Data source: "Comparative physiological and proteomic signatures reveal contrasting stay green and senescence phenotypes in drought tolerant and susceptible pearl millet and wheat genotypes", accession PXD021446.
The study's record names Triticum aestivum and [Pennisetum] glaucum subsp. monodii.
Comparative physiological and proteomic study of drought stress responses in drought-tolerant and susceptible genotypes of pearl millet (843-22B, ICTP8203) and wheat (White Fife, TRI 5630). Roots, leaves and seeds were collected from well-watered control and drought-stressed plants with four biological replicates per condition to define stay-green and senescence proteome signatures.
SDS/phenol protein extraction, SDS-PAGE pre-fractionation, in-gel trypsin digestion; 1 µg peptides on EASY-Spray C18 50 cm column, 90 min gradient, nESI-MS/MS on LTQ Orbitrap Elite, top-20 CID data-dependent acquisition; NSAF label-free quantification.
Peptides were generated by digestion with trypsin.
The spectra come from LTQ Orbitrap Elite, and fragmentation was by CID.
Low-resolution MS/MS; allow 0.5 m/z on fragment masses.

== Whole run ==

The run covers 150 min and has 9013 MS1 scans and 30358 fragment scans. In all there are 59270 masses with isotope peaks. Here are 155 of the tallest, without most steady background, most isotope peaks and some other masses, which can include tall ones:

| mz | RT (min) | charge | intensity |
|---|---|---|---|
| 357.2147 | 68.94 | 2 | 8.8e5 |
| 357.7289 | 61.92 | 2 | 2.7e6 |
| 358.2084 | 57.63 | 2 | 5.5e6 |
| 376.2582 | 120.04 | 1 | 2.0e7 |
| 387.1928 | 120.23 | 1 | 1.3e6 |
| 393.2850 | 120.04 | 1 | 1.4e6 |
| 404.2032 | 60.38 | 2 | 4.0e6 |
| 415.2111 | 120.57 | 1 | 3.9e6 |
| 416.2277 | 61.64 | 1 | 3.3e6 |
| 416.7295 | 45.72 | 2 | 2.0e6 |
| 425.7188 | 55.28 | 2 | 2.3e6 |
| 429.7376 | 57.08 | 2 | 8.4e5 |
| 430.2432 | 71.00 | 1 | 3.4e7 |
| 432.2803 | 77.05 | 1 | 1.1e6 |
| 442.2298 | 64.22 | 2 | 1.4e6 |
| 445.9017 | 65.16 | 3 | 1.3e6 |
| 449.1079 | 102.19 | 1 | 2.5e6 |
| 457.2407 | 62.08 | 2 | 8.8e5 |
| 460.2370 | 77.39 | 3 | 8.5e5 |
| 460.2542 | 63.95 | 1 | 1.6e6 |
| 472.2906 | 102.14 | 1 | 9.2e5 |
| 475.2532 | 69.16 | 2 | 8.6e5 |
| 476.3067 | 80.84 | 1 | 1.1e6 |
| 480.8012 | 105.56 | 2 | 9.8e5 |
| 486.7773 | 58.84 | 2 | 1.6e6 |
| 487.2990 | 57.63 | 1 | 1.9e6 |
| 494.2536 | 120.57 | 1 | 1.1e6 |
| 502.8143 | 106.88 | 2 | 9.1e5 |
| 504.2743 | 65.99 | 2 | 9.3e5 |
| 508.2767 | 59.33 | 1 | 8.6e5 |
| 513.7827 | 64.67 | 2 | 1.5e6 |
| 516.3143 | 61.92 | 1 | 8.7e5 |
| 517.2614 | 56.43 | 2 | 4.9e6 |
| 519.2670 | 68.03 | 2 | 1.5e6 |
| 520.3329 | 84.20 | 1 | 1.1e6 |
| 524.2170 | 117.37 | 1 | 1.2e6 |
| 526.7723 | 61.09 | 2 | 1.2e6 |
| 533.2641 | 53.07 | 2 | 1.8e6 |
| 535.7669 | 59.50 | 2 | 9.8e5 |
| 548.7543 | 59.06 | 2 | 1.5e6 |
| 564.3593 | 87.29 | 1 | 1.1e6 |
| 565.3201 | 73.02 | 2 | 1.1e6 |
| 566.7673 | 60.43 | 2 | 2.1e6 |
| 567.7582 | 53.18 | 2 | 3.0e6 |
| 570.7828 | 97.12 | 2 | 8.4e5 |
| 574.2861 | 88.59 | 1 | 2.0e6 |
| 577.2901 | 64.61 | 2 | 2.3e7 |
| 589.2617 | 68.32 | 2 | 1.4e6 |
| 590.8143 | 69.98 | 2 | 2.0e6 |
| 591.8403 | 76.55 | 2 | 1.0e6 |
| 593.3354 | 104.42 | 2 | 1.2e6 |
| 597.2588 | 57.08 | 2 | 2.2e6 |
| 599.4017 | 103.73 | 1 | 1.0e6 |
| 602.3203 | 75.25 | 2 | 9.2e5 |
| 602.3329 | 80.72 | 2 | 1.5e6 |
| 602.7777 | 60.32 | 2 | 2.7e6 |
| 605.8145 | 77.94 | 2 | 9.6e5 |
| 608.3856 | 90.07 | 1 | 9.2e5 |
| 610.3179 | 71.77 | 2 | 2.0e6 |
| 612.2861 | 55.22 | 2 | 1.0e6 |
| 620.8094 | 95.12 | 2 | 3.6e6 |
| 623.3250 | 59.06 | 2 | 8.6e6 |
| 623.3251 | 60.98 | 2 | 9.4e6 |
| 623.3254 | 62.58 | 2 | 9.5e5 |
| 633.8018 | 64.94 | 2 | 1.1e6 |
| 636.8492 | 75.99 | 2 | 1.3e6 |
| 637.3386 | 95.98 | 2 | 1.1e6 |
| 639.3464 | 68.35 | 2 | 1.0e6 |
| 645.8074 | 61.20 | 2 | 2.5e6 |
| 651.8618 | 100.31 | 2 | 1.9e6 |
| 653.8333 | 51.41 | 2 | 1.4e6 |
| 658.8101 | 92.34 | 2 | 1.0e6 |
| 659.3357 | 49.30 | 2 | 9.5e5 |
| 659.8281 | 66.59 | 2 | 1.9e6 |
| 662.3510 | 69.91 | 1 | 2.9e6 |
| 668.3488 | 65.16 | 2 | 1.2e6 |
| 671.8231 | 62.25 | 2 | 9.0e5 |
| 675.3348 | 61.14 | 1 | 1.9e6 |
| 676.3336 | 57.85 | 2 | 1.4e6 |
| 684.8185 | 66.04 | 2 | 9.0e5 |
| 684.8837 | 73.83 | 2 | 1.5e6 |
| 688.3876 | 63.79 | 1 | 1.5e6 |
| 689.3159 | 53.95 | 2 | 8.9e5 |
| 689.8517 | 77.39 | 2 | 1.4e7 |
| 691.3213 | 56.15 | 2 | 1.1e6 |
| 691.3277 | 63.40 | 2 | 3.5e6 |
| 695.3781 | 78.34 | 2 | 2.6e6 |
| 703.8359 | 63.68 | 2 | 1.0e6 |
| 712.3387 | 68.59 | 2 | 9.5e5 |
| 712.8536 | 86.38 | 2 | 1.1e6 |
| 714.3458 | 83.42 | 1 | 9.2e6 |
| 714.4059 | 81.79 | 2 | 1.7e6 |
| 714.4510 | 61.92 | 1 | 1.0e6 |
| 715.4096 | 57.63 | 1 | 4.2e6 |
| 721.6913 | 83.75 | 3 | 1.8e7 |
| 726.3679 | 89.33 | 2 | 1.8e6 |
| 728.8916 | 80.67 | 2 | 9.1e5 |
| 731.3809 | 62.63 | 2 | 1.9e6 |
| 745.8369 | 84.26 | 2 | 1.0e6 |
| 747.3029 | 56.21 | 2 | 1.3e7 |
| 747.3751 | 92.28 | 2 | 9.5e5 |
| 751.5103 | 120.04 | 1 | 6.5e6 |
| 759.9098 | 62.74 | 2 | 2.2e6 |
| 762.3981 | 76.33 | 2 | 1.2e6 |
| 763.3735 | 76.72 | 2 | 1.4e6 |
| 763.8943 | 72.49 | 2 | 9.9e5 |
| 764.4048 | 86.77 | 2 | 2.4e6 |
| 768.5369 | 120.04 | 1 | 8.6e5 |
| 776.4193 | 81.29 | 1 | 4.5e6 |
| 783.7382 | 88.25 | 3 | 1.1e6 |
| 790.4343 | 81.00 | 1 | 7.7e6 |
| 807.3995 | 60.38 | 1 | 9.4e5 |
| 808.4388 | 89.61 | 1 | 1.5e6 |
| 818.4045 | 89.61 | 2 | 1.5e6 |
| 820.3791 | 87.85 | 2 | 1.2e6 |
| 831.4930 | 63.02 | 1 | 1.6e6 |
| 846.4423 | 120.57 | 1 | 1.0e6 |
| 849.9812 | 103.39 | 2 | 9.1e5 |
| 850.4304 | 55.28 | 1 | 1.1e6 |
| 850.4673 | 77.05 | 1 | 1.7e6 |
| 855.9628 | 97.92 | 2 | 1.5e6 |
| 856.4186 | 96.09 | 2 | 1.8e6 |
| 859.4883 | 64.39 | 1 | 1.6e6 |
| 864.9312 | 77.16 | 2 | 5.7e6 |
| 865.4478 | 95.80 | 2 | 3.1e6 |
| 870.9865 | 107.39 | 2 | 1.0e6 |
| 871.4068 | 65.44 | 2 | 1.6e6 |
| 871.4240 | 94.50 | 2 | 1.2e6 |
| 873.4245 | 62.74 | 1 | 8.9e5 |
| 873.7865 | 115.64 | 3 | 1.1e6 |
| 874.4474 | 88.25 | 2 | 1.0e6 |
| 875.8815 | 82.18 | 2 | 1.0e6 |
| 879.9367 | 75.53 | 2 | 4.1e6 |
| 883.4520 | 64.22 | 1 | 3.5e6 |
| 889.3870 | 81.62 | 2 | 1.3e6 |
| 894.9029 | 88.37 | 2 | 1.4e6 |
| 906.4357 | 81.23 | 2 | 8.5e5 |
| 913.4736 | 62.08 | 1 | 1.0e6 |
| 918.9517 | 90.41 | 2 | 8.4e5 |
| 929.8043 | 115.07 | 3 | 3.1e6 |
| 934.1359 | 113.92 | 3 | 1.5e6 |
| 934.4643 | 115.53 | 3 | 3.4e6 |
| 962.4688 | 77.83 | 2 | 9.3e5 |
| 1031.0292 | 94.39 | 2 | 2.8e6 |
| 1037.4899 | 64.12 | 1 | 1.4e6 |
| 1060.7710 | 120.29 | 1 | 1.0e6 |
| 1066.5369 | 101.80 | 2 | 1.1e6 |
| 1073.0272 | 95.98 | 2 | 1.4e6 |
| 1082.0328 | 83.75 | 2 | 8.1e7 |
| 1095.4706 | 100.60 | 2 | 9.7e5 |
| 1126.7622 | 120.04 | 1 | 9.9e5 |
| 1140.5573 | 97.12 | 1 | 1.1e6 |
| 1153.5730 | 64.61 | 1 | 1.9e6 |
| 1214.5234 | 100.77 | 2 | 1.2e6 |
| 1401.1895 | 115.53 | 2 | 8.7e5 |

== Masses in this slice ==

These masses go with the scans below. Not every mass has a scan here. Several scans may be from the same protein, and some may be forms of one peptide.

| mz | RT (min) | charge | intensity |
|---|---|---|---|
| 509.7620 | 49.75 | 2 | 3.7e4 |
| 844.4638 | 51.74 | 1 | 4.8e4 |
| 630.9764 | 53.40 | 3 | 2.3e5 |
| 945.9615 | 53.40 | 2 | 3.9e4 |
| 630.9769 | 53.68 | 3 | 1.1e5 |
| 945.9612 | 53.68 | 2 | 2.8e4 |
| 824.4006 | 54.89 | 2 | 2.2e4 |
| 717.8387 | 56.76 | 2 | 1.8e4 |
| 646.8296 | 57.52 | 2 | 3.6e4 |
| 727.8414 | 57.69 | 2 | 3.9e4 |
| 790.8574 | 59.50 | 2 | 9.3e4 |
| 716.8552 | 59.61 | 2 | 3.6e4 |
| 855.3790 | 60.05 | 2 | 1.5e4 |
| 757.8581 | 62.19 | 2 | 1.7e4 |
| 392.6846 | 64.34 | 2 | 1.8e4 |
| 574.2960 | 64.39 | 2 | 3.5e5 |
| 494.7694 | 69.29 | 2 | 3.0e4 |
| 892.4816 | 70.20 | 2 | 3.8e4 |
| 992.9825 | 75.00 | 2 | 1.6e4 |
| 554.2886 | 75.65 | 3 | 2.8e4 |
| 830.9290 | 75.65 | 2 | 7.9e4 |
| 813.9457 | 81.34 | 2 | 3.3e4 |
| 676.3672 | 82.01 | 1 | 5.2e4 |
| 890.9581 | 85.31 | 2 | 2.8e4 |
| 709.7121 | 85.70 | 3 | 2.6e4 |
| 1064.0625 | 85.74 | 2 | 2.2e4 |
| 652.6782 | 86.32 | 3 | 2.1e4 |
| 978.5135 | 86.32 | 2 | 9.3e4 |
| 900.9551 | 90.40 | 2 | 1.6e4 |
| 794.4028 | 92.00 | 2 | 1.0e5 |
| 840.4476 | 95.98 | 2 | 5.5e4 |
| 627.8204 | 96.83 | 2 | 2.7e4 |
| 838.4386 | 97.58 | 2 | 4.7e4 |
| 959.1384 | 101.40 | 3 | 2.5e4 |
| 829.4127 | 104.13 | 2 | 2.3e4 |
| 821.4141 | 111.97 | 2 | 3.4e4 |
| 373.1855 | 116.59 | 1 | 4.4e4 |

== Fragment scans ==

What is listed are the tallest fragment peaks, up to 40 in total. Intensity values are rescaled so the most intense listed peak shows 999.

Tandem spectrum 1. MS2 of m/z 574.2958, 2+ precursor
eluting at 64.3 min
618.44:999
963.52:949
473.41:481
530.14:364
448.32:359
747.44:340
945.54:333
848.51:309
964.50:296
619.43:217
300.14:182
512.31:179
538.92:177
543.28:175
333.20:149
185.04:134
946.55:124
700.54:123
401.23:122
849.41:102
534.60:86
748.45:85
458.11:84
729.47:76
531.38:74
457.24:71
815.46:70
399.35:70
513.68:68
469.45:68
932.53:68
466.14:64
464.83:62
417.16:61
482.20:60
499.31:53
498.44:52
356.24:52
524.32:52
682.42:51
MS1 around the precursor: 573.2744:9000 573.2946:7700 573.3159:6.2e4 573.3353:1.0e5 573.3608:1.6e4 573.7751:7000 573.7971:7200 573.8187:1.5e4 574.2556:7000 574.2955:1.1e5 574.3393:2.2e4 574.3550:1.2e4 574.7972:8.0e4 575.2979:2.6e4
Ions assigned: y3 333.20 | y4 448.32 | y6 618.44 | y7 747.44 | y8 848.51 | y9 963.52 | y9²⁺ 482.20 | y10²⁺ 538.92 | b2 185.04 | b3 300.14 | b4 401.23 | b7 700.54 | b8 815.46 | y5-H2O 543.28 | y7-H2O 729.47 | y9-H2O²⁺ 473.41 | b5-H2O 512.31 | b7-H2O 682.42 | y6 iso1 619.43 | y7 iso1 748.45 | y8 iso1 849.41 | y9 iso1 964.50
Sequences that fit:
1. ALDTEGIDSVK (confidence 99%)

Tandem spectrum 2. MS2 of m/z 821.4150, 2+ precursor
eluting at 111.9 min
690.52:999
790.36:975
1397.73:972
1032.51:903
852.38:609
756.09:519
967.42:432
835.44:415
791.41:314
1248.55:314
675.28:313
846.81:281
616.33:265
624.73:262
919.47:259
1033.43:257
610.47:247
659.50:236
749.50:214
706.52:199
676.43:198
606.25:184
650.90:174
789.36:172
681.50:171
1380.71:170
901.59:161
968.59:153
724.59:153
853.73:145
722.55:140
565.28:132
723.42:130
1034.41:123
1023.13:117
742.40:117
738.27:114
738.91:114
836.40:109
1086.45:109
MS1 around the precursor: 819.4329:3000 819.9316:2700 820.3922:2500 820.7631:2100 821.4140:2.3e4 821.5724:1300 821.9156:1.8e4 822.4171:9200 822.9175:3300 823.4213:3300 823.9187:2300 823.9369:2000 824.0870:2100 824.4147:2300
Ions assigned: y6 675.28 | y7 790.36 | y8 919.47 | y9 1032.51 | b7 852.38 | b8 967.42 | b12 1397.73 | b13²⁺ 756.09 | b11-H2O 1248.55 | y7 iso1 791.41 | b8 iso1 968.59 | y9 iso1 1033.43
Sequences that fit:
1. AFK(carb)GYLEDPTTMLL (confidence 45%)
2. (carb)-AFKGYLEDPTTMLL (confidence 40%)
3. something unlisted (confidence 15%)
The peaks do not settle the modification site.

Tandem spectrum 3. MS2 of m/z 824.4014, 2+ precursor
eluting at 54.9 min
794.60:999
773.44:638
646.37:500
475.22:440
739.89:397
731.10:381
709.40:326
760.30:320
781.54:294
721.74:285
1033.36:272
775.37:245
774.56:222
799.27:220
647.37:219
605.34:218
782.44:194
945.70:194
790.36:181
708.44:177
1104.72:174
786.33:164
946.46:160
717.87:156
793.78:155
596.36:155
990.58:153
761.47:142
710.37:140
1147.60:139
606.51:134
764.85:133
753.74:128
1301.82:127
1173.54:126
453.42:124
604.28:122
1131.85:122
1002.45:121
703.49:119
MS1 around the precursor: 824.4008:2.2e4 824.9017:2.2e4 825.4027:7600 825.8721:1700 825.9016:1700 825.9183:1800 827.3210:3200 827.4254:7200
Ions assigned: y4 475.22 | y5 646.37 | y8 945.70 | y10 1147.60 | b7 703.49 | b10 1002.45 | b11 1173.54 | y5 iso1 647.37
Sequences that fit:
1. VAQDSDSEGLK(carb)QTAR (confidence 40%)
2. something unlisted (confidence 60%)

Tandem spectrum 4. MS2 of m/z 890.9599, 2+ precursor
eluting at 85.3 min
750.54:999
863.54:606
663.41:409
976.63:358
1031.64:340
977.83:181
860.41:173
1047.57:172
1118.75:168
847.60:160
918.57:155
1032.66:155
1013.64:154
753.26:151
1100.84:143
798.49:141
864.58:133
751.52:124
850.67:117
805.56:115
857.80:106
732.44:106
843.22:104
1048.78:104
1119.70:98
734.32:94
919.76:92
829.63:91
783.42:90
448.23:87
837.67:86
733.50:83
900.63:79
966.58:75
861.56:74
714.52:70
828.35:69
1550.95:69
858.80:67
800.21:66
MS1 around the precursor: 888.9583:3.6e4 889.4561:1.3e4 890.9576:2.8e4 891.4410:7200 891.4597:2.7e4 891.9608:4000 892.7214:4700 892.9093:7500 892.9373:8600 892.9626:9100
Ions assigned: y4 448.23 | y7 750.54 | y8 863.54 | y9 976.63 | y10 1047.57 | b8 805.56 | b9 918.57 | b10 1031.64 | y7-H2O 732.44 | y15-H2O 1550.95 | b9-H2O 900.63 | b10-H2O 1013.64 | y6 or b6 663.41 | b11 or y11 1118.75 | y7 iso1 751.52 | y8 iso1 864.58 | b9 iso1 919.76 | y9 iso1 977.83 | b10 iso1 1032.66
Sequences that fit:
1. VLFTSDAALLSSQDTGR (confidence 90%)

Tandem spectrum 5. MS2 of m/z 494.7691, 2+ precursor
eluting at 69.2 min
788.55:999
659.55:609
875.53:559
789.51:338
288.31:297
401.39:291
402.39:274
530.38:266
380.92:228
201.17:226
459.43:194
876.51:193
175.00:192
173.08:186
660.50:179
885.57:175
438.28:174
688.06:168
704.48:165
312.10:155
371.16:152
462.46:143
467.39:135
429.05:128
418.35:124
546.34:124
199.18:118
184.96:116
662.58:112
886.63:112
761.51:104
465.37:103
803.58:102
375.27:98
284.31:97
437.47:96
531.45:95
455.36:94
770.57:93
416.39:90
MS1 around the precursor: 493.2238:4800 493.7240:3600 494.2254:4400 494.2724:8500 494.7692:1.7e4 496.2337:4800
Ions assigned: y2 288.31 | y3 401.39 | y4 530.38 | y5 659.55 | y6 788.55 | y7 875.53 | y7²⁺ 438.28 | b2 201.17 | b4 459.43 | y4 iso1 531.45 | y5 iso1 660.50 | y6 iso1 789.51 | y7 iso1 876.51
Sequences that fit:
1. ISEEELLR (confidence 50%)
2. LSEEELLR (confidence 50%)
These differ only by I and L, which have the same mass.

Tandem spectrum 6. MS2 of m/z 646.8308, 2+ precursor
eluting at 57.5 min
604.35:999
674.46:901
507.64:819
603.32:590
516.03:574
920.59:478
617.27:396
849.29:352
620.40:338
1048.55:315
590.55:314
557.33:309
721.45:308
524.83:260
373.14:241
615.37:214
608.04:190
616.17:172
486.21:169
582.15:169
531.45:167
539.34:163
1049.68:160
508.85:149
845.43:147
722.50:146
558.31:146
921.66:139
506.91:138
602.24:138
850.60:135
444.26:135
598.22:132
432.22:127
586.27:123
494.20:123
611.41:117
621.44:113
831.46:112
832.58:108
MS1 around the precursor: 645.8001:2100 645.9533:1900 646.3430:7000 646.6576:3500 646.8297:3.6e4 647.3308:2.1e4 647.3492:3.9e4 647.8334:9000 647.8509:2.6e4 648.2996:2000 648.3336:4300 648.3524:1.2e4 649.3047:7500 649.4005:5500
Ions assigned: y6 620.40 | y7 721.45 | y8 849.29 | y9 920.59 | y10 1048.55 | y10²⁺ 524.83 | y11²⁺ 590.55 | b3 373.14 | b4 444.26 | y8-H2O 831.46 | y6 iso1 621.44 | y7 iso1 722.50 | y9 iso1 921.66 | y10 iso1 1049.68
Sequences that fit:
1. IMQAQTLSDASK (confidence 99%)

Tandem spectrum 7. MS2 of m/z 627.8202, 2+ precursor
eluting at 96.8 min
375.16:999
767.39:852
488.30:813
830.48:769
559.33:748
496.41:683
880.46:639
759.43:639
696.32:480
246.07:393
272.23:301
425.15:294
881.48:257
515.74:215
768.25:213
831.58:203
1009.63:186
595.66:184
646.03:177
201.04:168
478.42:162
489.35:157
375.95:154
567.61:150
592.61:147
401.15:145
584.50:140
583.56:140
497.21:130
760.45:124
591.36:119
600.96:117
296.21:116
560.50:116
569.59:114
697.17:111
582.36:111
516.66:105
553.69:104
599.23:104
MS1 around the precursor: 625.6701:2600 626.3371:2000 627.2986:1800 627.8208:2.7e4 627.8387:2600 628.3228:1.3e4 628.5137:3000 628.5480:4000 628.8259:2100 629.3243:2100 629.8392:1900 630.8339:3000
Ions assigned: y2 246.07 | y3 375.16 | y4 488.30 | y5 559.33 | y7 759.43 | y8 830.48 | y10²⁺ 515.74 | b3 296.21 | b4 425.15 | b5 496.41 | b7 696.32 | b8 767.39 | b9 880.46 | b10 1009.63 | y4 iso1 489.35 | y5 iso1 560.50 | b7 iso1 697.17 | y7 iso1 760.45 | b8 iso1 768.25 | y8 iso1 831.58 | b9 iso1 881.48
Sequences that fit:
1. (pyro)-QLAEAEAALEAR (confidence 99%)

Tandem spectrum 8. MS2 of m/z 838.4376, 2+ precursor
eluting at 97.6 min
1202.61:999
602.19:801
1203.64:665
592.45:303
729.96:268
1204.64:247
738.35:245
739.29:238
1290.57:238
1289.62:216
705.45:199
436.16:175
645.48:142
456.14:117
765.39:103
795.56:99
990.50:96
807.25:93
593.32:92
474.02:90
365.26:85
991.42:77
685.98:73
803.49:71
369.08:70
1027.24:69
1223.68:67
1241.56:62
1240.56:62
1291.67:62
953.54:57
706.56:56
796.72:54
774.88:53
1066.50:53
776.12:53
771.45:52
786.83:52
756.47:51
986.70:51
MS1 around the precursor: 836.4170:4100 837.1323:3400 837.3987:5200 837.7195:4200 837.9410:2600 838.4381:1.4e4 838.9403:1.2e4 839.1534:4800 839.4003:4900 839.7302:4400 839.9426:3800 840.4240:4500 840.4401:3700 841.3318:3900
Ions assigned: y3 365.26 | y4 436.16 | y6 592.45 | y7 705.45 | y10 990.50 | y12 1202.61 | y12²⁺ 602.19 | y13 1289.62 | y13²⁺ 645.48 | y14²⁺ 738.35 | b4 474.02 | b12 1240.56 | b3-H2O 369.08 | b4-H2O 456.14 | b9-H2O 953.54 | b10-H2O 1066.50 | y6 iso1 593.32 | y7 iso1 706.56 | y10 iso1 991.42 | y12 iso1 1203.64
Sequences that fit:
1. VTWSPDGDLIGVAFAK (confidence 99%)

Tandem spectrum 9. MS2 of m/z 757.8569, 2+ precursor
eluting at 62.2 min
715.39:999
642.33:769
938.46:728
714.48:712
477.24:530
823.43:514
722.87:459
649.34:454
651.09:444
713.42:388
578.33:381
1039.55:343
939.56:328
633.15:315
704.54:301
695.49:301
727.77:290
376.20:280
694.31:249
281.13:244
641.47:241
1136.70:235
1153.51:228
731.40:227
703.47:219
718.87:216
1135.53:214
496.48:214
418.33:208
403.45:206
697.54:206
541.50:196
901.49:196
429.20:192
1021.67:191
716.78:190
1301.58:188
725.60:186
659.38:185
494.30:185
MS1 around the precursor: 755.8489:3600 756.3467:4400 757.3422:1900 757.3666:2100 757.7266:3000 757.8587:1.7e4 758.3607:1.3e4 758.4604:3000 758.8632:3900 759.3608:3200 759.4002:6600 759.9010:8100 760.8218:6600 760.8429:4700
Ions assigned: y3 376.20 | y4 477.24 | y5 578.33 | y6 649.34 | y8 823.43 | y9 938.46 | y10 1039.55 | y11 1153.51 | y12²⁺ 651.09 | y8-H2O²⁺ 403.45 | y11-H2O 1135.53 | y9 iso1 939.56
Sequences that fit:
1. TLFNTDSSATTSNR (confidence 99%)

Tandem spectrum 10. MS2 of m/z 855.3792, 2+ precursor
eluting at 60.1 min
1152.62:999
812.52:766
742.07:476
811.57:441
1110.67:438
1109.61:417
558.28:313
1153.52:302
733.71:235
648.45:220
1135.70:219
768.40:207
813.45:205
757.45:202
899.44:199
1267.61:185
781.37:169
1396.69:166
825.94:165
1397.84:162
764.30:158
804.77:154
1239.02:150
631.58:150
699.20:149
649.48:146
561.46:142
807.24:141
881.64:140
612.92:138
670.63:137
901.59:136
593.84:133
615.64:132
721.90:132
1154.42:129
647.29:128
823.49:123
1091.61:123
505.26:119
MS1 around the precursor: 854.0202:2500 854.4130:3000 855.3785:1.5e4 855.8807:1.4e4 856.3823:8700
Ions assigned: y4 561.46 | y5 648.45 | y6 811.57 | y9 1152.62 | y10 1267.61 | y11 1396.69 | b5 558.28 | b8 899.44 | y9 iso1 1153.52 | y11 iso1 1397.84
Sequences that fit:
1. LAEEDPDEYSNK(carb)EK (confidence 35%)
2. something unlisted (confidence 65%)

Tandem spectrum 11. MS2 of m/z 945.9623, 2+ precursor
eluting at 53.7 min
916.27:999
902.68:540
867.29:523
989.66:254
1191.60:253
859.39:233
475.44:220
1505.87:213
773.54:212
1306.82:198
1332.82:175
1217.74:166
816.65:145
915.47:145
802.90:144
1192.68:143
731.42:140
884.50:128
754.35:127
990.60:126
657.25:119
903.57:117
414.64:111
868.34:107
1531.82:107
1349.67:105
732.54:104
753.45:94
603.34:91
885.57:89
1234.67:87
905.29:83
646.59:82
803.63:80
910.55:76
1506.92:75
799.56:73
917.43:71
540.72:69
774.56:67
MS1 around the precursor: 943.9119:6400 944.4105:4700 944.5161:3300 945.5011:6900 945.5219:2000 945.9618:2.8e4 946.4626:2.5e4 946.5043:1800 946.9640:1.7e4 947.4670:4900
Ions assigned: no assignments
Sequences that fit: no reliable match

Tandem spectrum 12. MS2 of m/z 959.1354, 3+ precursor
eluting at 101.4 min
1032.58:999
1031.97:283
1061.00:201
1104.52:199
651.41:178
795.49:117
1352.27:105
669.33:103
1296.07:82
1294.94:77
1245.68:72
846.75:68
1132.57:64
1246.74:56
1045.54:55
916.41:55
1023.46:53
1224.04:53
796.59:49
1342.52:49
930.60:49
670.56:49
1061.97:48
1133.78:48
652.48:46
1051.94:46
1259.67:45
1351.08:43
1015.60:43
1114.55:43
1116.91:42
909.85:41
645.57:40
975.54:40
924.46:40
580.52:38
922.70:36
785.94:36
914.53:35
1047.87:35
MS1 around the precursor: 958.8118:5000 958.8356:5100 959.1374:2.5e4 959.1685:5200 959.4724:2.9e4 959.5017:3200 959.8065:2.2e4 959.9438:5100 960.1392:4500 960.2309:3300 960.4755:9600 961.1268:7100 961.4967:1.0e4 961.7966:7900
Ions assigned: y24²⁺ 1031.97 | y25²⁺ 1061.00 | b6 669.33 | b11 1104.52 | b22²⁺ 1015.60 | y11-NH3 916.41 | b6-H2O 651.41 | b8-H2O 795.49 | b6-H2O iso1 652.48 | b8-H2O iso1 796.59
Sequences that fit:
1. (carb)-PLWGTASGPPPPLAEGGGAEGSGGSSGAAAIR (confidence 35%)
2. something unlisted (confidence 65%)

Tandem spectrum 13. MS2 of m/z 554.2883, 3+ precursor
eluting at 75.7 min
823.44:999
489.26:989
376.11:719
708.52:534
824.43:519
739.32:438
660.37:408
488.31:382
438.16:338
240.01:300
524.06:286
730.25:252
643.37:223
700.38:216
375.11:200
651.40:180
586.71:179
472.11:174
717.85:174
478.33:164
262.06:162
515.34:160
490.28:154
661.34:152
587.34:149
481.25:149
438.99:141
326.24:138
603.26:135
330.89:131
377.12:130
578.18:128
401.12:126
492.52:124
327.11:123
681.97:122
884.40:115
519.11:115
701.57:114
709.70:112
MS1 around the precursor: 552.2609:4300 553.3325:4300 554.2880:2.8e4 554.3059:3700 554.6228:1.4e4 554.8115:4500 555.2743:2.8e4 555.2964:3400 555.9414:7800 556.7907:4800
Compared with scan 1, the neutral mass is about 513.27 Da heavier. The peaks in common include scan 1's b4 and b7. Moved by the same mass, divided by the ion's charge: scan 1's y9²⁺ to 739.32 (y13²⁺ here).
Ions assigned: y3 376.11 | y4 489.26 | y5 660.37 | y5²⁺ 330.89 | y8²⁺ 481.25 | y13²⁺ 739.32 | b4 401.12 | b7 700.38 | b11²⁺ 586.71 | b9-H2O 884.40 | b12²⁺ or y5-NH3 643.37 | y3 iso1 377.12 | y4 iso1 490.28 | y5 iso1 661.34 | b7 iso1 701.57
Sequences that fit:
1. ALDTEGIDSVK(carb)ISNR (confidence 85%)
2. something unlisted (confidence 15%)

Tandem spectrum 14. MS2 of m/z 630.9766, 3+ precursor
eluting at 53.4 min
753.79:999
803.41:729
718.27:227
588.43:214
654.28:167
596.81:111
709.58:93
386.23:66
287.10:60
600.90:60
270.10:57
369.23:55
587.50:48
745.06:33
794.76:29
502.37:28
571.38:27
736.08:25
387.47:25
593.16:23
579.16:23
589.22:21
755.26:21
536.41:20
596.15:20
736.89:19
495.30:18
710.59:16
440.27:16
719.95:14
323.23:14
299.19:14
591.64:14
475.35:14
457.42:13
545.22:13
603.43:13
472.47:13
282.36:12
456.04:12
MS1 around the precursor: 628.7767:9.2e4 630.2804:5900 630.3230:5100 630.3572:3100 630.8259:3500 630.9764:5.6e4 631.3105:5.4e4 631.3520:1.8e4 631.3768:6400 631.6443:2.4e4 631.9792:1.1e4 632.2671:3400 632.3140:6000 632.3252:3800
Ions assigned: y12²⁺ 654.28 | y13²⁺ 718.27 | y14²⁺ 753.79 | b2 287.10 | b3 386.23 | b11²⁺ 588.43 | b2-NH3 270.10
Sequences that fit:
1. DK(carb)VAQDSDSEGLKQTAR (confidence 75%)
2. (carb)-DKVAQDSDSEGLKQTAR (confidence 10%)
The peaks do not settle the modification site.

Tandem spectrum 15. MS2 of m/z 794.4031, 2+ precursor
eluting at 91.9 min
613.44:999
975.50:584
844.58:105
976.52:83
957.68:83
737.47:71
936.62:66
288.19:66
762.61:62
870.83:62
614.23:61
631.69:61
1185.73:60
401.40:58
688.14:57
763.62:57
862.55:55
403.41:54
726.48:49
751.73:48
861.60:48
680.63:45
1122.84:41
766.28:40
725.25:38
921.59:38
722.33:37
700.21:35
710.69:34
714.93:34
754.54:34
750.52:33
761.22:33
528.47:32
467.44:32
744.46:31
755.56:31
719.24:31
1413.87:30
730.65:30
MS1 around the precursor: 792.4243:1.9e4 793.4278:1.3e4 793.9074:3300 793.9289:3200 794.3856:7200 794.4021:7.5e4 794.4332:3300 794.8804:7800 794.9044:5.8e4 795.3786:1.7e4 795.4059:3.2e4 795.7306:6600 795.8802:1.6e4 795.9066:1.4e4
Ions assigned: y2 288.19 | y3 403.41 | y5 613.44 | y6 726.48 | y8 870.83 | y9 957.68 | y14²⁺ 688.14 | y15²⁺ 737.47 | b10 862.55 | b11 975.50 | b13 1185.73 | b15 1413.87 | b10-H2O 844.58 | b11 iso1 976.52
Sequences that fit:
1. (carb)-AVSGEGSSSGLPIDLR (confidence 90%)

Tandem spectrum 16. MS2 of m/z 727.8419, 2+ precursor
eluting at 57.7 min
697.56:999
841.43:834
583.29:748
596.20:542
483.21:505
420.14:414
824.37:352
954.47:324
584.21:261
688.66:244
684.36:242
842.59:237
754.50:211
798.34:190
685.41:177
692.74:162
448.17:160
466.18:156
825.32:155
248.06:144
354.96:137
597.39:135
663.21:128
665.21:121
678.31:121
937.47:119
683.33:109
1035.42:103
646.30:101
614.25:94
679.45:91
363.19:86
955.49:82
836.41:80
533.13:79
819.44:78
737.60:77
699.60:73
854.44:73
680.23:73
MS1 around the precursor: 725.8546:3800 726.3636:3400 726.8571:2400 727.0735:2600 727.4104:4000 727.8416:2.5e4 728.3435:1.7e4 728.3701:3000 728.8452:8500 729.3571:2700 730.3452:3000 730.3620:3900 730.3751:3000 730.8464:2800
Ions assigned: y2 248.06 | y3 363.19 | y4 420.14 | y5 583.29 | y6 754.50 | y7 841.43 | y8 954.47 | b5 614.25 | b8 1035.42 | y8-NH3 937.47 | b3-H2O 354.96 | b4-H2O 483.21 | b5-H2O 596.20 | b6-H2O 683.33 | b6-NH3 684.36 | b7-H2O 854.44 | y5 iso1 584.21 | y7 iso1 842.59 | y8 iso1 955.49
Sequences that fit:
1. ENEQLSK(carb)YGDTK (confidence 90%)

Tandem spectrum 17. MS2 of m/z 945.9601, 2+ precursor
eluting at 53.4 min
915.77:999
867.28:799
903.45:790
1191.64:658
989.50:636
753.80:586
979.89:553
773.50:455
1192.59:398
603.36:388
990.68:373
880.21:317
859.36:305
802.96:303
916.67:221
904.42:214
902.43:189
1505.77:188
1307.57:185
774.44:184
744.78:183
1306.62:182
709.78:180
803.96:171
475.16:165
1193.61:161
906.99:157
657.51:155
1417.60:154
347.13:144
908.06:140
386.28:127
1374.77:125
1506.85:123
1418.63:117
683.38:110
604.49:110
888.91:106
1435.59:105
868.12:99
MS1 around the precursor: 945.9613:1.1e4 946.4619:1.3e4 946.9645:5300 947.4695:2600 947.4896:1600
Ions assigned: y3 347.13 | y4 475.16 | y5 603.36 | y7 773.50 | y9 989.50 | y11 1191.64 | y12 1306.62 | y14 1505.77 | y14²⁺ 753.80 | y15²⁺ 802.96 | b3 386.28 | y13-NH3 1417.60 | b6-NH3 683.38 | b8 or y8 902.43 | y5 iso1 604.49 | y7 iso1 774.44 | y9 iso1 990.68 | y11 iso1 1192.59 | y12 iso1 1307.57 | y13-NH3 iso1 1418.63 | y14 iso1 1506.85
Sequences that fit:
1. DK(carb)VAQDSDSEGLKQTAR (confidence 75%)
2. (carb)-DKVAQDSDSEGLKQTAR (confidence 15%)
The peaks do not settle the modification site.

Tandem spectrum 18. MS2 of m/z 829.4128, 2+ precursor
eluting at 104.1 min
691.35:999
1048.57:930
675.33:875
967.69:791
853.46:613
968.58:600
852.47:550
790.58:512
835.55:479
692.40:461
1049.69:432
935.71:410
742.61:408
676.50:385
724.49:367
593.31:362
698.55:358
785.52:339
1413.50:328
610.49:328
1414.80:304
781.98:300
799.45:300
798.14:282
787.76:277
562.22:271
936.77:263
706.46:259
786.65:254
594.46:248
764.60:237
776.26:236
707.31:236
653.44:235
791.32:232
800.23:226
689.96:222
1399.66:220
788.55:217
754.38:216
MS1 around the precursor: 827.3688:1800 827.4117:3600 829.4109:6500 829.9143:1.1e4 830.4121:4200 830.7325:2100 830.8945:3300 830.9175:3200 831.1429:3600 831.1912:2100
Ions assigned: y6 691.35 | y8 935.71 | y9 1048.57 | b5 610.49 | b7 852.47 | b8 967.69 | b12 1413.50 | y12-H2O²⁺ 689.96 | b5-NH3 593.31 | b6-NH3 706.46 | y6 iso1 692.40 | y8 iso1 936.77 | b8 iso1 968.58 | y9 iso1 1049.69
Sequences that fit:
1. (carb)-AFKGYLEDPTTM(ox)LL (confidence 55%)
2. AFK(carb)GYLEDPTTM(ox)LL (confidence 25%)
3. something unlisted (confidence 20%)
The peaks do not settle the modification site.

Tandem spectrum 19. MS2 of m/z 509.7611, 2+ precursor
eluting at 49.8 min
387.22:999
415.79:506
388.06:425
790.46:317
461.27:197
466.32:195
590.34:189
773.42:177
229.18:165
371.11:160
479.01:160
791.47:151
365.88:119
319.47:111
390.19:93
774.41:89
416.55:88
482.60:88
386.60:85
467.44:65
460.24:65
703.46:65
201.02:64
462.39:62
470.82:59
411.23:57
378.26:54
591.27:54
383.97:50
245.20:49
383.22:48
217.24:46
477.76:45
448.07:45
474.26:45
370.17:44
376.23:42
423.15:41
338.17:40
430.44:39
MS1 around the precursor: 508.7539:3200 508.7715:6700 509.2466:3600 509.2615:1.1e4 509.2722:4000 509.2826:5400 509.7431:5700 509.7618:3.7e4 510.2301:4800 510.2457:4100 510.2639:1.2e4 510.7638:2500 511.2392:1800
Ions assigned: y4 390.19 | y5 461.27 | y6 590.34 | y7 703.46 | y8 790.46 | y9²⁺ 460.24 | b2 229.18 | y2-NH3 245.20 | y8-NH3 773.42 | b4-H2O 411.23 | y5 iso1 462.39 | y6 iso1 591.27 | y8-NH3 iso1 774.41 | y8 iso1 791.47
Sequences that fit:
1. VESIEAAGSR (confidence 99%)

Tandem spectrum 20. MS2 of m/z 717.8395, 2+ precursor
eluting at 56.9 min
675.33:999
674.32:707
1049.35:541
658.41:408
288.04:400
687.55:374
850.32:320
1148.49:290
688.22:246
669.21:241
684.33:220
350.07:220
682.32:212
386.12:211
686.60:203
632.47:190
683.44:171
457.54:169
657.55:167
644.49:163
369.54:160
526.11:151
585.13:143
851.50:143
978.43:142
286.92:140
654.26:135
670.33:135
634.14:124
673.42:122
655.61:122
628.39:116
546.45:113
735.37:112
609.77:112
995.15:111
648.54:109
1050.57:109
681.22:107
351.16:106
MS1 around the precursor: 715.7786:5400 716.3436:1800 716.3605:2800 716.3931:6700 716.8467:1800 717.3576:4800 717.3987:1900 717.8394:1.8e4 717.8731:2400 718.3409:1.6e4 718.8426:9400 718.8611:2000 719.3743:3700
Ions assigned: y7 735.37 | y8 850.32 | y9 978.43 | y10 1049.35 | y11 1148.49 | b3 386.12 | b5 585.13 | b6-H2O 682.32 | y8 iso1 851.50
Sequences that fit:
1. DK(carb)VAQDSDSEGLK (confidence 85%)
2. (carb)-DKVAQDSDSEGLK (confidence 5%)
The peaks do not settle the modification site.

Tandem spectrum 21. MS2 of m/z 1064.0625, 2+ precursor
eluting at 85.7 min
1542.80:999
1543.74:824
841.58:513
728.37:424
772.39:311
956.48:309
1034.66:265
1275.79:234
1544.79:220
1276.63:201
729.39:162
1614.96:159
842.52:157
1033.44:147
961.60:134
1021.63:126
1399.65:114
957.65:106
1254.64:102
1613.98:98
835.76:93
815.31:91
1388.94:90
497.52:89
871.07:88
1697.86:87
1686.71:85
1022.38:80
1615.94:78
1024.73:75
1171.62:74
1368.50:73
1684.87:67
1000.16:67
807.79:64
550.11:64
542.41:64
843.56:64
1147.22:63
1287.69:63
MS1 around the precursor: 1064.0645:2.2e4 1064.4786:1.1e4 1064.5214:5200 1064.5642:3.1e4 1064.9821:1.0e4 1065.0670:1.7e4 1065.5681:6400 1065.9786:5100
Ions assigned: y6 728.37 | y7 841.58 | y8 956.48 | y11 1275.79 | y12 1388.94 | y14 1542.80 | y14²⁺ 772.39 | y15 1613.98 | y15²⁺ 807.79 | y16 1684.87 | b12 1171.62 | b14 1399.65 | y6 iso1 729.39 | y7 iso1 842.52 | y8 iso1 957.65 | y11 iso1 1276.63 | y14 iso1 1543.74
Sequences that fit:
1. K(carb)EAAAAPGLGYVDLPNTQIR (confidence 25%)
2. (carb)-KEAAAAPGLGYVDLPNTQIR (confidence 10%)
3. something unlisted (confidence 65%)
The peaks do not settle the modification site.

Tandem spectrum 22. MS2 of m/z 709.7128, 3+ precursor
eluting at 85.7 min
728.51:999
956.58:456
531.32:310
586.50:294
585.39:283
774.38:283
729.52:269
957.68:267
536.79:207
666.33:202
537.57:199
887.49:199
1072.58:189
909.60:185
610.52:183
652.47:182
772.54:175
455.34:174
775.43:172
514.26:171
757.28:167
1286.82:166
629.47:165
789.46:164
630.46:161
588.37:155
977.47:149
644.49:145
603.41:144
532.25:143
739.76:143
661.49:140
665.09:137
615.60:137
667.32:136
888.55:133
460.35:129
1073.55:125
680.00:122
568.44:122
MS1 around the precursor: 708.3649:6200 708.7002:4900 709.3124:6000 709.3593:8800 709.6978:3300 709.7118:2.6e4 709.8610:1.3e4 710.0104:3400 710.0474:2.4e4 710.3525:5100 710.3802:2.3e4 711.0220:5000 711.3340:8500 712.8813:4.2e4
Ions assigned: y6 728.51 | y8 956.58 | b5 514.26 | b6 585.39 | b10 909.60 | b10²⁺ 455.34 | b11 1072.58 | b11²⁺ 536.79 | b12²⁺ 586.50 | b13 1286.82 | y11-H2O²⁺ 629.47 | b6-NH3 568.44 | y6 iso1 729.52 | y8 iso1 957.68 | b11 iso1 1073.55
Sequences that fit:
1. K(carb)EAAAAPGLGYVDLPNTQIR (confidence 35%)
2. something unlisted (confidence 65%)

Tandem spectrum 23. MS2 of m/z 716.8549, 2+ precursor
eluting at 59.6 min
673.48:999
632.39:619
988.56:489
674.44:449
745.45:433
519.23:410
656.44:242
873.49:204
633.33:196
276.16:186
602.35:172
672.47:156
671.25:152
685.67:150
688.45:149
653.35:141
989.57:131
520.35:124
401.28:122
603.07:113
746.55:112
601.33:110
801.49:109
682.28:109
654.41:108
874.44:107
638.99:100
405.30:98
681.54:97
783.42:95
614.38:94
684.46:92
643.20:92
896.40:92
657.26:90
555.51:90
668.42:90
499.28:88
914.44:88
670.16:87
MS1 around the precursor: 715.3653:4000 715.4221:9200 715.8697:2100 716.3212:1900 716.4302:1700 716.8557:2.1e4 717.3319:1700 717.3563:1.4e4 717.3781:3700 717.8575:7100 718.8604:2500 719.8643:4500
Ions assigned: y2 276.16 | y3 405.30 | y4 519.23 | y5 632.39 | y6 745.45 | y7 873.49 | y8 988.56 | y10²⁺ 602.35 | b7 688.45 | b8 801.49 | b9 914.44 | y5-H2O 614.38 | b7-NH3 671.25 | b8-H2O 783.42 | b9-H2O 896.40 | y4 iso1 520.35 | y5 iso1 633.33 | y6 iso1 746.55 | y7 iso1 874.44 | y8 iso1 989.57
Sequences that fit:
1. TGASQDQILNETR (confidence 99%)

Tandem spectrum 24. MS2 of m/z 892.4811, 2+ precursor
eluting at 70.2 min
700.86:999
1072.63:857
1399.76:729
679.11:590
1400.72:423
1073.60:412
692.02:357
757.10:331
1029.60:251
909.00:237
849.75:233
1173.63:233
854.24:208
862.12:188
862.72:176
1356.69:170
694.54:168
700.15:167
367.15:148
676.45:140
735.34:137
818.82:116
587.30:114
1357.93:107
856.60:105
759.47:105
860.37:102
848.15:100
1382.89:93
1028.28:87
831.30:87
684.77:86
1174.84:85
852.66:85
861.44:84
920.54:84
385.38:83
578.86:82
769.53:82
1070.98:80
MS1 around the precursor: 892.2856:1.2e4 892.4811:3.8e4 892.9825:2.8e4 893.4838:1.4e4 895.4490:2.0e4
Ions assigned: y7 860.37 | y9 1072.63 | y10 1173.63 | y10²⁺ 587.30 | y12 1399.76 | y12²⁺ 700.86 | y13²⁺ 757.10 | b4 385.38 | b4-H2O 367.15 | b7-H2O 694.54 | y9 iso1 1073.60 | y12 iso1 1400.72
Sequences that fit:
1. VATLPETPDQTSK(carb)VVR (confidence 30%)
2. something unlisted (confidence 70%)

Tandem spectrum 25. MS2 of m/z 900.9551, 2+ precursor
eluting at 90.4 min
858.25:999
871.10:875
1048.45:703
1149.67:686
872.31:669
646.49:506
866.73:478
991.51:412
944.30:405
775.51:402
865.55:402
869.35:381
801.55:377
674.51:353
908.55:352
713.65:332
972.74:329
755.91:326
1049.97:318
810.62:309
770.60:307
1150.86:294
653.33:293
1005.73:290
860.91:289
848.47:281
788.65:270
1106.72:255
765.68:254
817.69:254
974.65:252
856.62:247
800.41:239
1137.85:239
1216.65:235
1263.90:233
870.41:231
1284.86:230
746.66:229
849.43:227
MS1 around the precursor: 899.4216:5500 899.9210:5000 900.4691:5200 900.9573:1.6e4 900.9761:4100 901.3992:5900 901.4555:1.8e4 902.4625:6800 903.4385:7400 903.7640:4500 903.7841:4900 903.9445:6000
Ions assigned: y5 646.49 | y6 817.69 | y8 991.51 | y9 1048.45 | y10 1149.67 | y12²⁺ 713.65 | b7 810.62 | b11 1284.86 | y6-NH3 800.41 | y8-NH3 974.65 | y10 iso1 1150.86
Sequences that fit:
1. DIFYLTGSSK(carb)EQLEK (confidence 85%)
2. something unlisted (confidence 15%)

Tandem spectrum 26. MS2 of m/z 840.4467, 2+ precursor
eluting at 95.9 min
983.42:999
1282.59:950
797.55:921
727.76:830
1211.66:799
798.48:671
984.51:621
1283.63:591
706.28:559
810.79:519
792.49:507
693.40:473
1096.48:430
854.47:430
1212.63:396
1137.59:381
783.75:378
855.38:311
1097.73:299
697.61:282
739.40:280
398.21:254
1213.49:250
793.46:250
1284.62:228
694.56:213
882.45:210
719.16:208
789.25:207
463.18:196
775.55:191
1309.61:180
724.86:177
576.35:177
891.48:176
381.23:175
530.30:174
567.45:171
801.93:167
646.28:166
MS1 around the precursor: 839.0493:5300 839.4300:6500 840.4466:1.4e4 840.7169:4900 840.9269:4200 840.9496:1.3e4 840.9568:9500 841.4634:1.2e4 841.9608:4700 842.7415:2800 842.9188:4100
Ions assigned: y5 463.18 | y6 576.35 | y7 739.40 | y8 854.47 | y9 983.42 | y10 1096.48 | y11 1211.66 | y12 1282.59 | y13²⁺ 727.76 | y14²⁺ 783.75 | b3 398.21 | b6 697.61 | b3-NH3 381.23 | b5-NH3 567.45 | y9 iso1 984.51 | y11 iso1 1212.63 | y12 iso1 1283.63
Sequences that fit:
1. ILK(carb)ADIEDYLSSAAK (confidence 85%)
2. something unlisted (confidence 15%)

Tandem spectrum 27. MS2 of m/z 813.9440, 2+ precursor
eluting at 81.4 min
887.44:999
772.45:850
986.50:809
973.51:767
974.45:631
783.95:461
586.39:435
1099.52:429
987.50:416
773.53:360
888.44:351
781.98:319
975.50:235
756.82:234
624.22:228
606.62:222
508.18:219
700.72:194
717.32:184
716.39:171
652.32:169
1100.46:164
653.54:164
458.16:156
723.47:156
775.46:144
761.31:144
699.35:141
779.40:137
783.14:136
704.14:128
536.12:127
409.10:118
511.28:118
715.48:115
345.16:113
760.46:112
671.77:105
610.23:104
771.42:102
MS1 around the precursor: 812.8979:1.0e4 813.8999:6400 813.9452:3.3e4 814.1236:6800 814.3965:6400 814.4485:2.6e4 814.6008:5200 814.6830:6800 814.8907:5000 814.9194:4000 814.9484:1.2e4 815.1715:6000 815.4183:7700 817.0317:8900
Ions assigned: no assignments
Sequences that fit: unknown

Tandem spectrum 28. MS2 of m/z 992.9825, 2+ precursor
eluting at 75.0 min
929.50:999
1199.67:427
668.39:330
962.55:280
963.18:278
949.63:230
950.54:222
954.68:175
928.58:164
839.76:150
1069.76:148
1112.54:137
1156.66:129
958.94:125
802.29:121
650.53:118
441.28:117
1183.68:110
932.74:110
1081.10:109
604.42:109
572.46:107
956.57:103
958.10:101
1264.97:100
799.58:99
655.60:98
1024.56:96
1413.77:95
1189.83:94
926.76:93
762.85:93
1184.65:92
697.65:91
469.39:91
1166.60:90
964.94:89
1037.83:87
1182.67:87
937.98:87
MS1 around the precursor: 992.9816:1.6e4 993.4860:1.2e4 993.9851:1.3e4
Ions assigned: y3 469.39 | y5 668.39 | y6 839.76 | y7 926.76 | y9 1112.54 | y10 1199.67 | y12 1413.77 | b5 572.46 | y10-NH3 1182.67 | b6-H2O 655.60 | y5-H2O or b12-H2O²⁺ 650.53
Sequences that fit:
1. IMQAQTLSDASK(carb)QAYMR (confidence 35%)
2. something unlisted (confidence 65%)

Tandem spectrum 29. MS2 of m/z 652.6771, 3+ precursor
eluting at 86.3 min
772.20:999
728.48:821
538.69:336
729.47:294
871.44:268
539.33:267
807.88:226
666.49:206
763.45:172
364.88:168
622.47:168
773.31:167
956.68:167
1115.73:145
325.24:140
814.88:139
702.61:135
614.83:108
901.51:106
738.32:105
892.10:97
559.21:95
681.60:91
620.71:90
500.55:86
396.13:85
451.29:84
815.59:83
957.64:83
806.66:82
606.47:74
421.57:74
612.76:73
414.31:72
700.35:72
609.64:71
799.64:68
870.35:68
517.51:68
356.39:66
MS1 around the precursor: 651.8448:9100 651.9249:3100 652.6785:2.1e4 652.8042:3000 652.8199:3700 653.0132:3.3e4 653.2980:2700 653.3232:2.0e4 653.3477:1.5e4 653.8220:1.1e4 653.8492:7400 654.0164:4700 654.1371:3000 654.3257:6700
Ions assigned: y4 517.51 | y6 728.48 | y6²⁺ 364.88 | y7²⁺ 421.57 | y8 956.68 | y14²⁺ 772.20 | y15²⁺ 807.88 | b5 414.31 | b8 681.60 | b9 738.32 | b10 901.51 | b10²⁺ 451.29 | b12 1115.73 | b13²⁺ 614.83 | b4-H2O 325.24 | y6 iso1 729.47 | y8 iso1 957.64
Sequences that fit:
1. EAAAAPGLGYVDLPNTQIR (confidence 99%)

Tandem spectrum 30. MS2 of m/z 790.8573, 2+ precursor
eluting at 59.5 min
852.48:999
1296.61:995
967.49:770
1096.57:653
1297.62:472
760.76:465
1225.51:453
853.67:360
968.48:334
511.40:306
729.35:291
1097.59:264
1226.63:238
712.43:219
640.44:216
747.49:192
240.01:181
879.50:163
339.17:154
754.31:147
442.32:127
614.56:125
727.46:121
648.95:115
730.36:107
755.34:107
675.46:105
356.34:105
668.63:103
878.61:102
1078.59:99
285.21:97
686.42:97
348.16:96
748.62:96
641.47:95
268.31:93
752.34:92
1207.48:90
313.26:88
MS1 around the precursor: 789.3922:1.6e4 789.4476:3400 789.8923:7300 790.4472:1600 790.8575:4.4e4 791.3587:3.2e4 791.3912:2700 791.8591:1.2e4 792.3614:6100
Ions assigned: y3 348.16 | y4 511.40 | y5 640.44 | y7 852.48 | y8 967.49 | y9 1096.57 | y10 1225.51 | y11 1296.61 | y11²⁺ 648.95 | b2 285.21 | b3 356.34 | b5 614.56 | b6 729.35 | y9-H2O 1078.59 | y10-H2O 1207.48 | b2-NH3 268.31 | b3-NH3 339.17 | b6-NH3 712.43 | y5 iso1 641.47 | b6 iso1 730.36 | y7 iso1 853.67 | y8 iso1 968.48 | y9 iso1 1097.59 | y10 iso1 1226.63 | y11 iso1 1297.62
Sequences that fit:
1. K(carb)LAEEDPDEYSNK (confidence 70%)
2. (carb)-KLAEEDPDEYSNK (confidence 20%)
The peaks do not settle the modification site.

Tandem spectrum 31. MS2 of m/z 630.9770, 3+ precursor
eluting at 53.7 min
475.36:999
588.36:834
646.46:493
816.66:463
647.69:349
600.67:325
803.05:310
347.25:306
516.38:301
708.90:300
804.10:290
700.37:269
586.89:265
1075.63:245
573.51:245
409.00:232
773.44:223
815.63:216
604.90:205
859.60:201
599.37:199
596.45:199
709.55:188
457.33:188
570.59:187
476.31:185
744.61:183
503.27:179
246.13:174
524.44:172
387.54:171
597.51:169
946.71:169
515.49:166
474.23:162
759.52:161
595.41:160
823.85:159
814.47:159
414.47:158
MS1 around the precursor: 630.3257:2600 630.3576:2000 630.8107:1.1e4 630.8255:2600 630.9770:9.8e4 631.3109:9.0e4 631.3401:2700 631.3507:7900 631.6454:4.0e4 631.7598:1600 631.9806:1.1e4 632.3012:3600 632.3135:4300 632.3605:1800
Ions assigned: y2 246.13 | y3 347.25 | y4 475.36 | y5 646.46 | y6 759.52 | y7 816.66 | y7²⁺ 409.00 | b4 414.47 | b7 744.61 | b9 946.71 | b10 1075.63 | b13²⁺ 708.90 | b15²⁺ 823.85 | y4-H2O 457.33 | b5-H2O 524.44 | b15-H2O²⁺ 814.47 | y4 iso1 476.31
Sequences that fit:
1. DKVAQDSDSEGLK(carb)QTAR (confidence 90%)

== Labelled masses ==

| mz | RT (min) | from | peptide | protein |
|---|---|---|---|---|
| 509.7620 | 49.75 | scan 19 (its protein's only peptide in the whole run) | VESIEAAGSR | Uncharacterized protein (A0A9R1DZ27) (rests on one peptide) |
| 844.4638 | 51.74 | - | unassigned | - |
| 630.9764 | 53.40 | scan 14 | DK(carb)VAQDSDSEGLKQTAR (site uncertain) | Endoplasmin homolog (A0A3B6TYS2) |
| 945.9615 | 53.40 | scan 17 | DK(carb)VAQDSDSEGLKQTAR (site uncertain) | Endoplasmin homolog (A0A3B6TYS2) |
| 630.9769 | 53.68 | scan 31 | DKVAQDSDSEGLK(carb)QTAR | Endoplasmin homolog (A0A3B6TYS2) |
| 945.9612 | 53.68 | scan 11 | unassigned | - |
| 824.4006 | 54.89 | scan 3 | VAQDSDSEGLK(carb)QTAR (only a guess) | Endoplasmin homolog (A0A3B6TYS2), if the peptide is right |
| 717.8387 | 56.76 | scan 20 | DK(carb)VAQDSDSEGLK (site uncertain) | Endoplasmin homolog (A0A3B6TYS2) |
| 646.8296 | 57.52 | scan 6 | IMQAQTLSDASK | Endoplasmin homolog (A0A3B6TYS2) |
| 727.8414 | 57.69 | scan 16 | ENEQLSK(carb)YGDTK | CTLH domain-containing protein (A0A3B6EDX3) |
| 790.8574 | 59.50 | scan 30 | K(carb)LAEEDPDEYSNK (site uncertain) | Endoplasmin homolog (A0A3B6TYS2) |
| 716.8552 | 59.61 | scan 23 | TGASQDQILNETR | Protein TPLATE (A0A9R1KGA5) |
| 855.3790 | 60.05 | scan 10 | LAEEDPDEYSNK(carb)EK (only a guess) | Endoplasmin homolog (A0A3B6TYS2), if the peptide is right |
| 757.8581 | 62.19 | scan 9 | TLFNTDSSATTSNR | Protein TPLATE (A0A9R1KGA5) |
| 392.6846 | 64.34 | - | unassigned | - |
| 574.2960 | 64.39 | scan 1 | ALDTEGIDSVK | Endoplasmin homolog (A0A3B6TYS2) |
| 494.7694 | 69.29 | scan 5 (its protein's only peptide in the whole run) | ISEEELLR (I or L uncertain) | Uncharacterized protein (A0A3B6TCS4) (rests on one peptide) |
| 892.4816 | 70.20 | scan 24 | VATLPETPDQTSK(carb)VVR (only a guess) | CTLH domain-containing protein (A0A3B6EDX3), if the peptide is right |
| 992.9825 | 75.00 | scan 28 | IMQAQTLSDASK(carb)QAYMR (only a guess) | Endoplasmin homolog (A0A3B6TYS2), if the peptide is right |
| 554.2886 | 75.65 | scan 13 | ALDTEGIDSVK(carb)ISNR | Endoplasmin homolog (A0A3B6TYS2) |
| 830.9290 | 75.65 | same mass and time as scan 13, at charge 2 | ALDTEGIDSVK(carb)ISNR | Endoplasmin homolog (A0A3B6TYS2) |
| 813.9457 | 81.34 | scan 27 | unassigned | - |
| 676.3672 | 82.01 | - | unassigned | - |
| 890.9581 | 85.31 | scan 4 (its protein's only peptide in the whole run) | VLFTSDAALLSSQDTGR | Peroxidase (A0A9R1J0P7) (rests on one peptide) |
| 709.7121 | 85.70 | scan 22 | K(carb)EAAAAPGLGYVDLPNTQIR (only a guess) | Acetyltransferase component of pyruvate dehydrogenase complex (A0A3B6THV1), if the peptide is right |
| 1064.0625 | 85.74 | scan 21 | K(carb)EAAAAPGLGYVDLPNTQIR (only a guess) | Acetyltransferase component of pyruvate dehydrogenase complex (A0A3B6THV1), if the peptide is right |
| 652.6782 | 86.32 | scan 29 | EAAAAPGLGYVDLPNTQIR | Acetyltransferase component of pyruvate dehydrogenase complex (A0A3B6THV1) |
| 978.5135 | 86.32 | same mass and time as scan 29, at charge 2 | EAAAAPGLGYVDLPNTQIR | Acetyltransferase component of pyruvate dehydrogenase complex (A0A3B6THV1) |
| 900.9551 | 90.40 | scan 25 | DIFYLTGSSK(carb)EQLEK | Endoplasmin homolog (A0A3B6TYS2) |
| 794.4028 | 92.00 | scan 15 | (carb)-AVSGEGSSSGLPIDLR | enoyl-[acyl-carrier-protein] reductase (NADH) (A0A9R1NDG5) |
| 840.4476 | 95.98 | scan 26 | ILK(carb)ADIEDYLSSAAK | Acetyltransferase component of pyruvate dehydrogenase complex (A0A3B6THV1) |
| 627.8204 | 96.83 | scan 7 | (pyro)-QLAEAEAALEAR | MSP domain-containing protein (A0A3B6TSQ9) |
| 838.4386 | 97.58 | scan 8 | VTWSPDGDLIGVAFAK | CTLH domain-containing protein (A0A3B6EDX3) |
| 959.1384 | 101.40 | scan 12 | (carb)-PLWGTASGPPPPLAEGGGAEGSGGSSGAAAIR (only a guess) | MSP domain-containing protein (A0A3B6TSQ9), if the peptide is right |
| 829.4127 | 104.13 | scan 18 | (carb)-AFKGYLEDPTTM(ox)LL (uncertain) | Acetyltransferase component of pyruvate dehydrogenase complex (A0A3B6THV1), if the peptide is right |
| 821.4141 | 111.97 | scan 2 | AFK(carb)GYLEDPTTMLL (site uncertain) | Acetyltransferase component of pyruvate dehydrogenase complex (A0A3B6THV1) |
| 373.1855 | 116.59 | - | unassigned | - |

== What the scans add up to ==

- Scans 1, 6, 13, 14, 17, 20, 25, 30 and 31: 7 peptides of Endoplasmin homolog (LOC123165837, A0A3B6TYS2, Triticum aestivum). These scans cover residues 508-520, 593-607, 677-691, 713-724 and 748-764 of its 836 residues. Scans 3, 10 and 28 may belong here too.
- Scans 2, 26 and 29: 3 peptides of Acetyltransferase component of pyruvate dehydrogenase complex (LOC123164772, A0A3B6THV1, Triticum aestivum). These scans cover residues 283-297, 302-320 and 528-541 of its 541 residues. Scans 18, 21 and 22 may belong here too.
- Scans 8 and 16: 2 peptides of CTLH domain-containing protein (LOC123060960, A0A3B6EDX3, Triticum aestivum). These scans cover residues 132-143 and 411-426 of its 1136 residues. Scan 24 may belong here too.
- Scans 9 and 23: 2 peptides of Protein TPLATE (CFC21_060883, A0A9R1KGA5, Triticum aestivum). These scans cover residues 548-560 and 619-632 of its 1154 residues.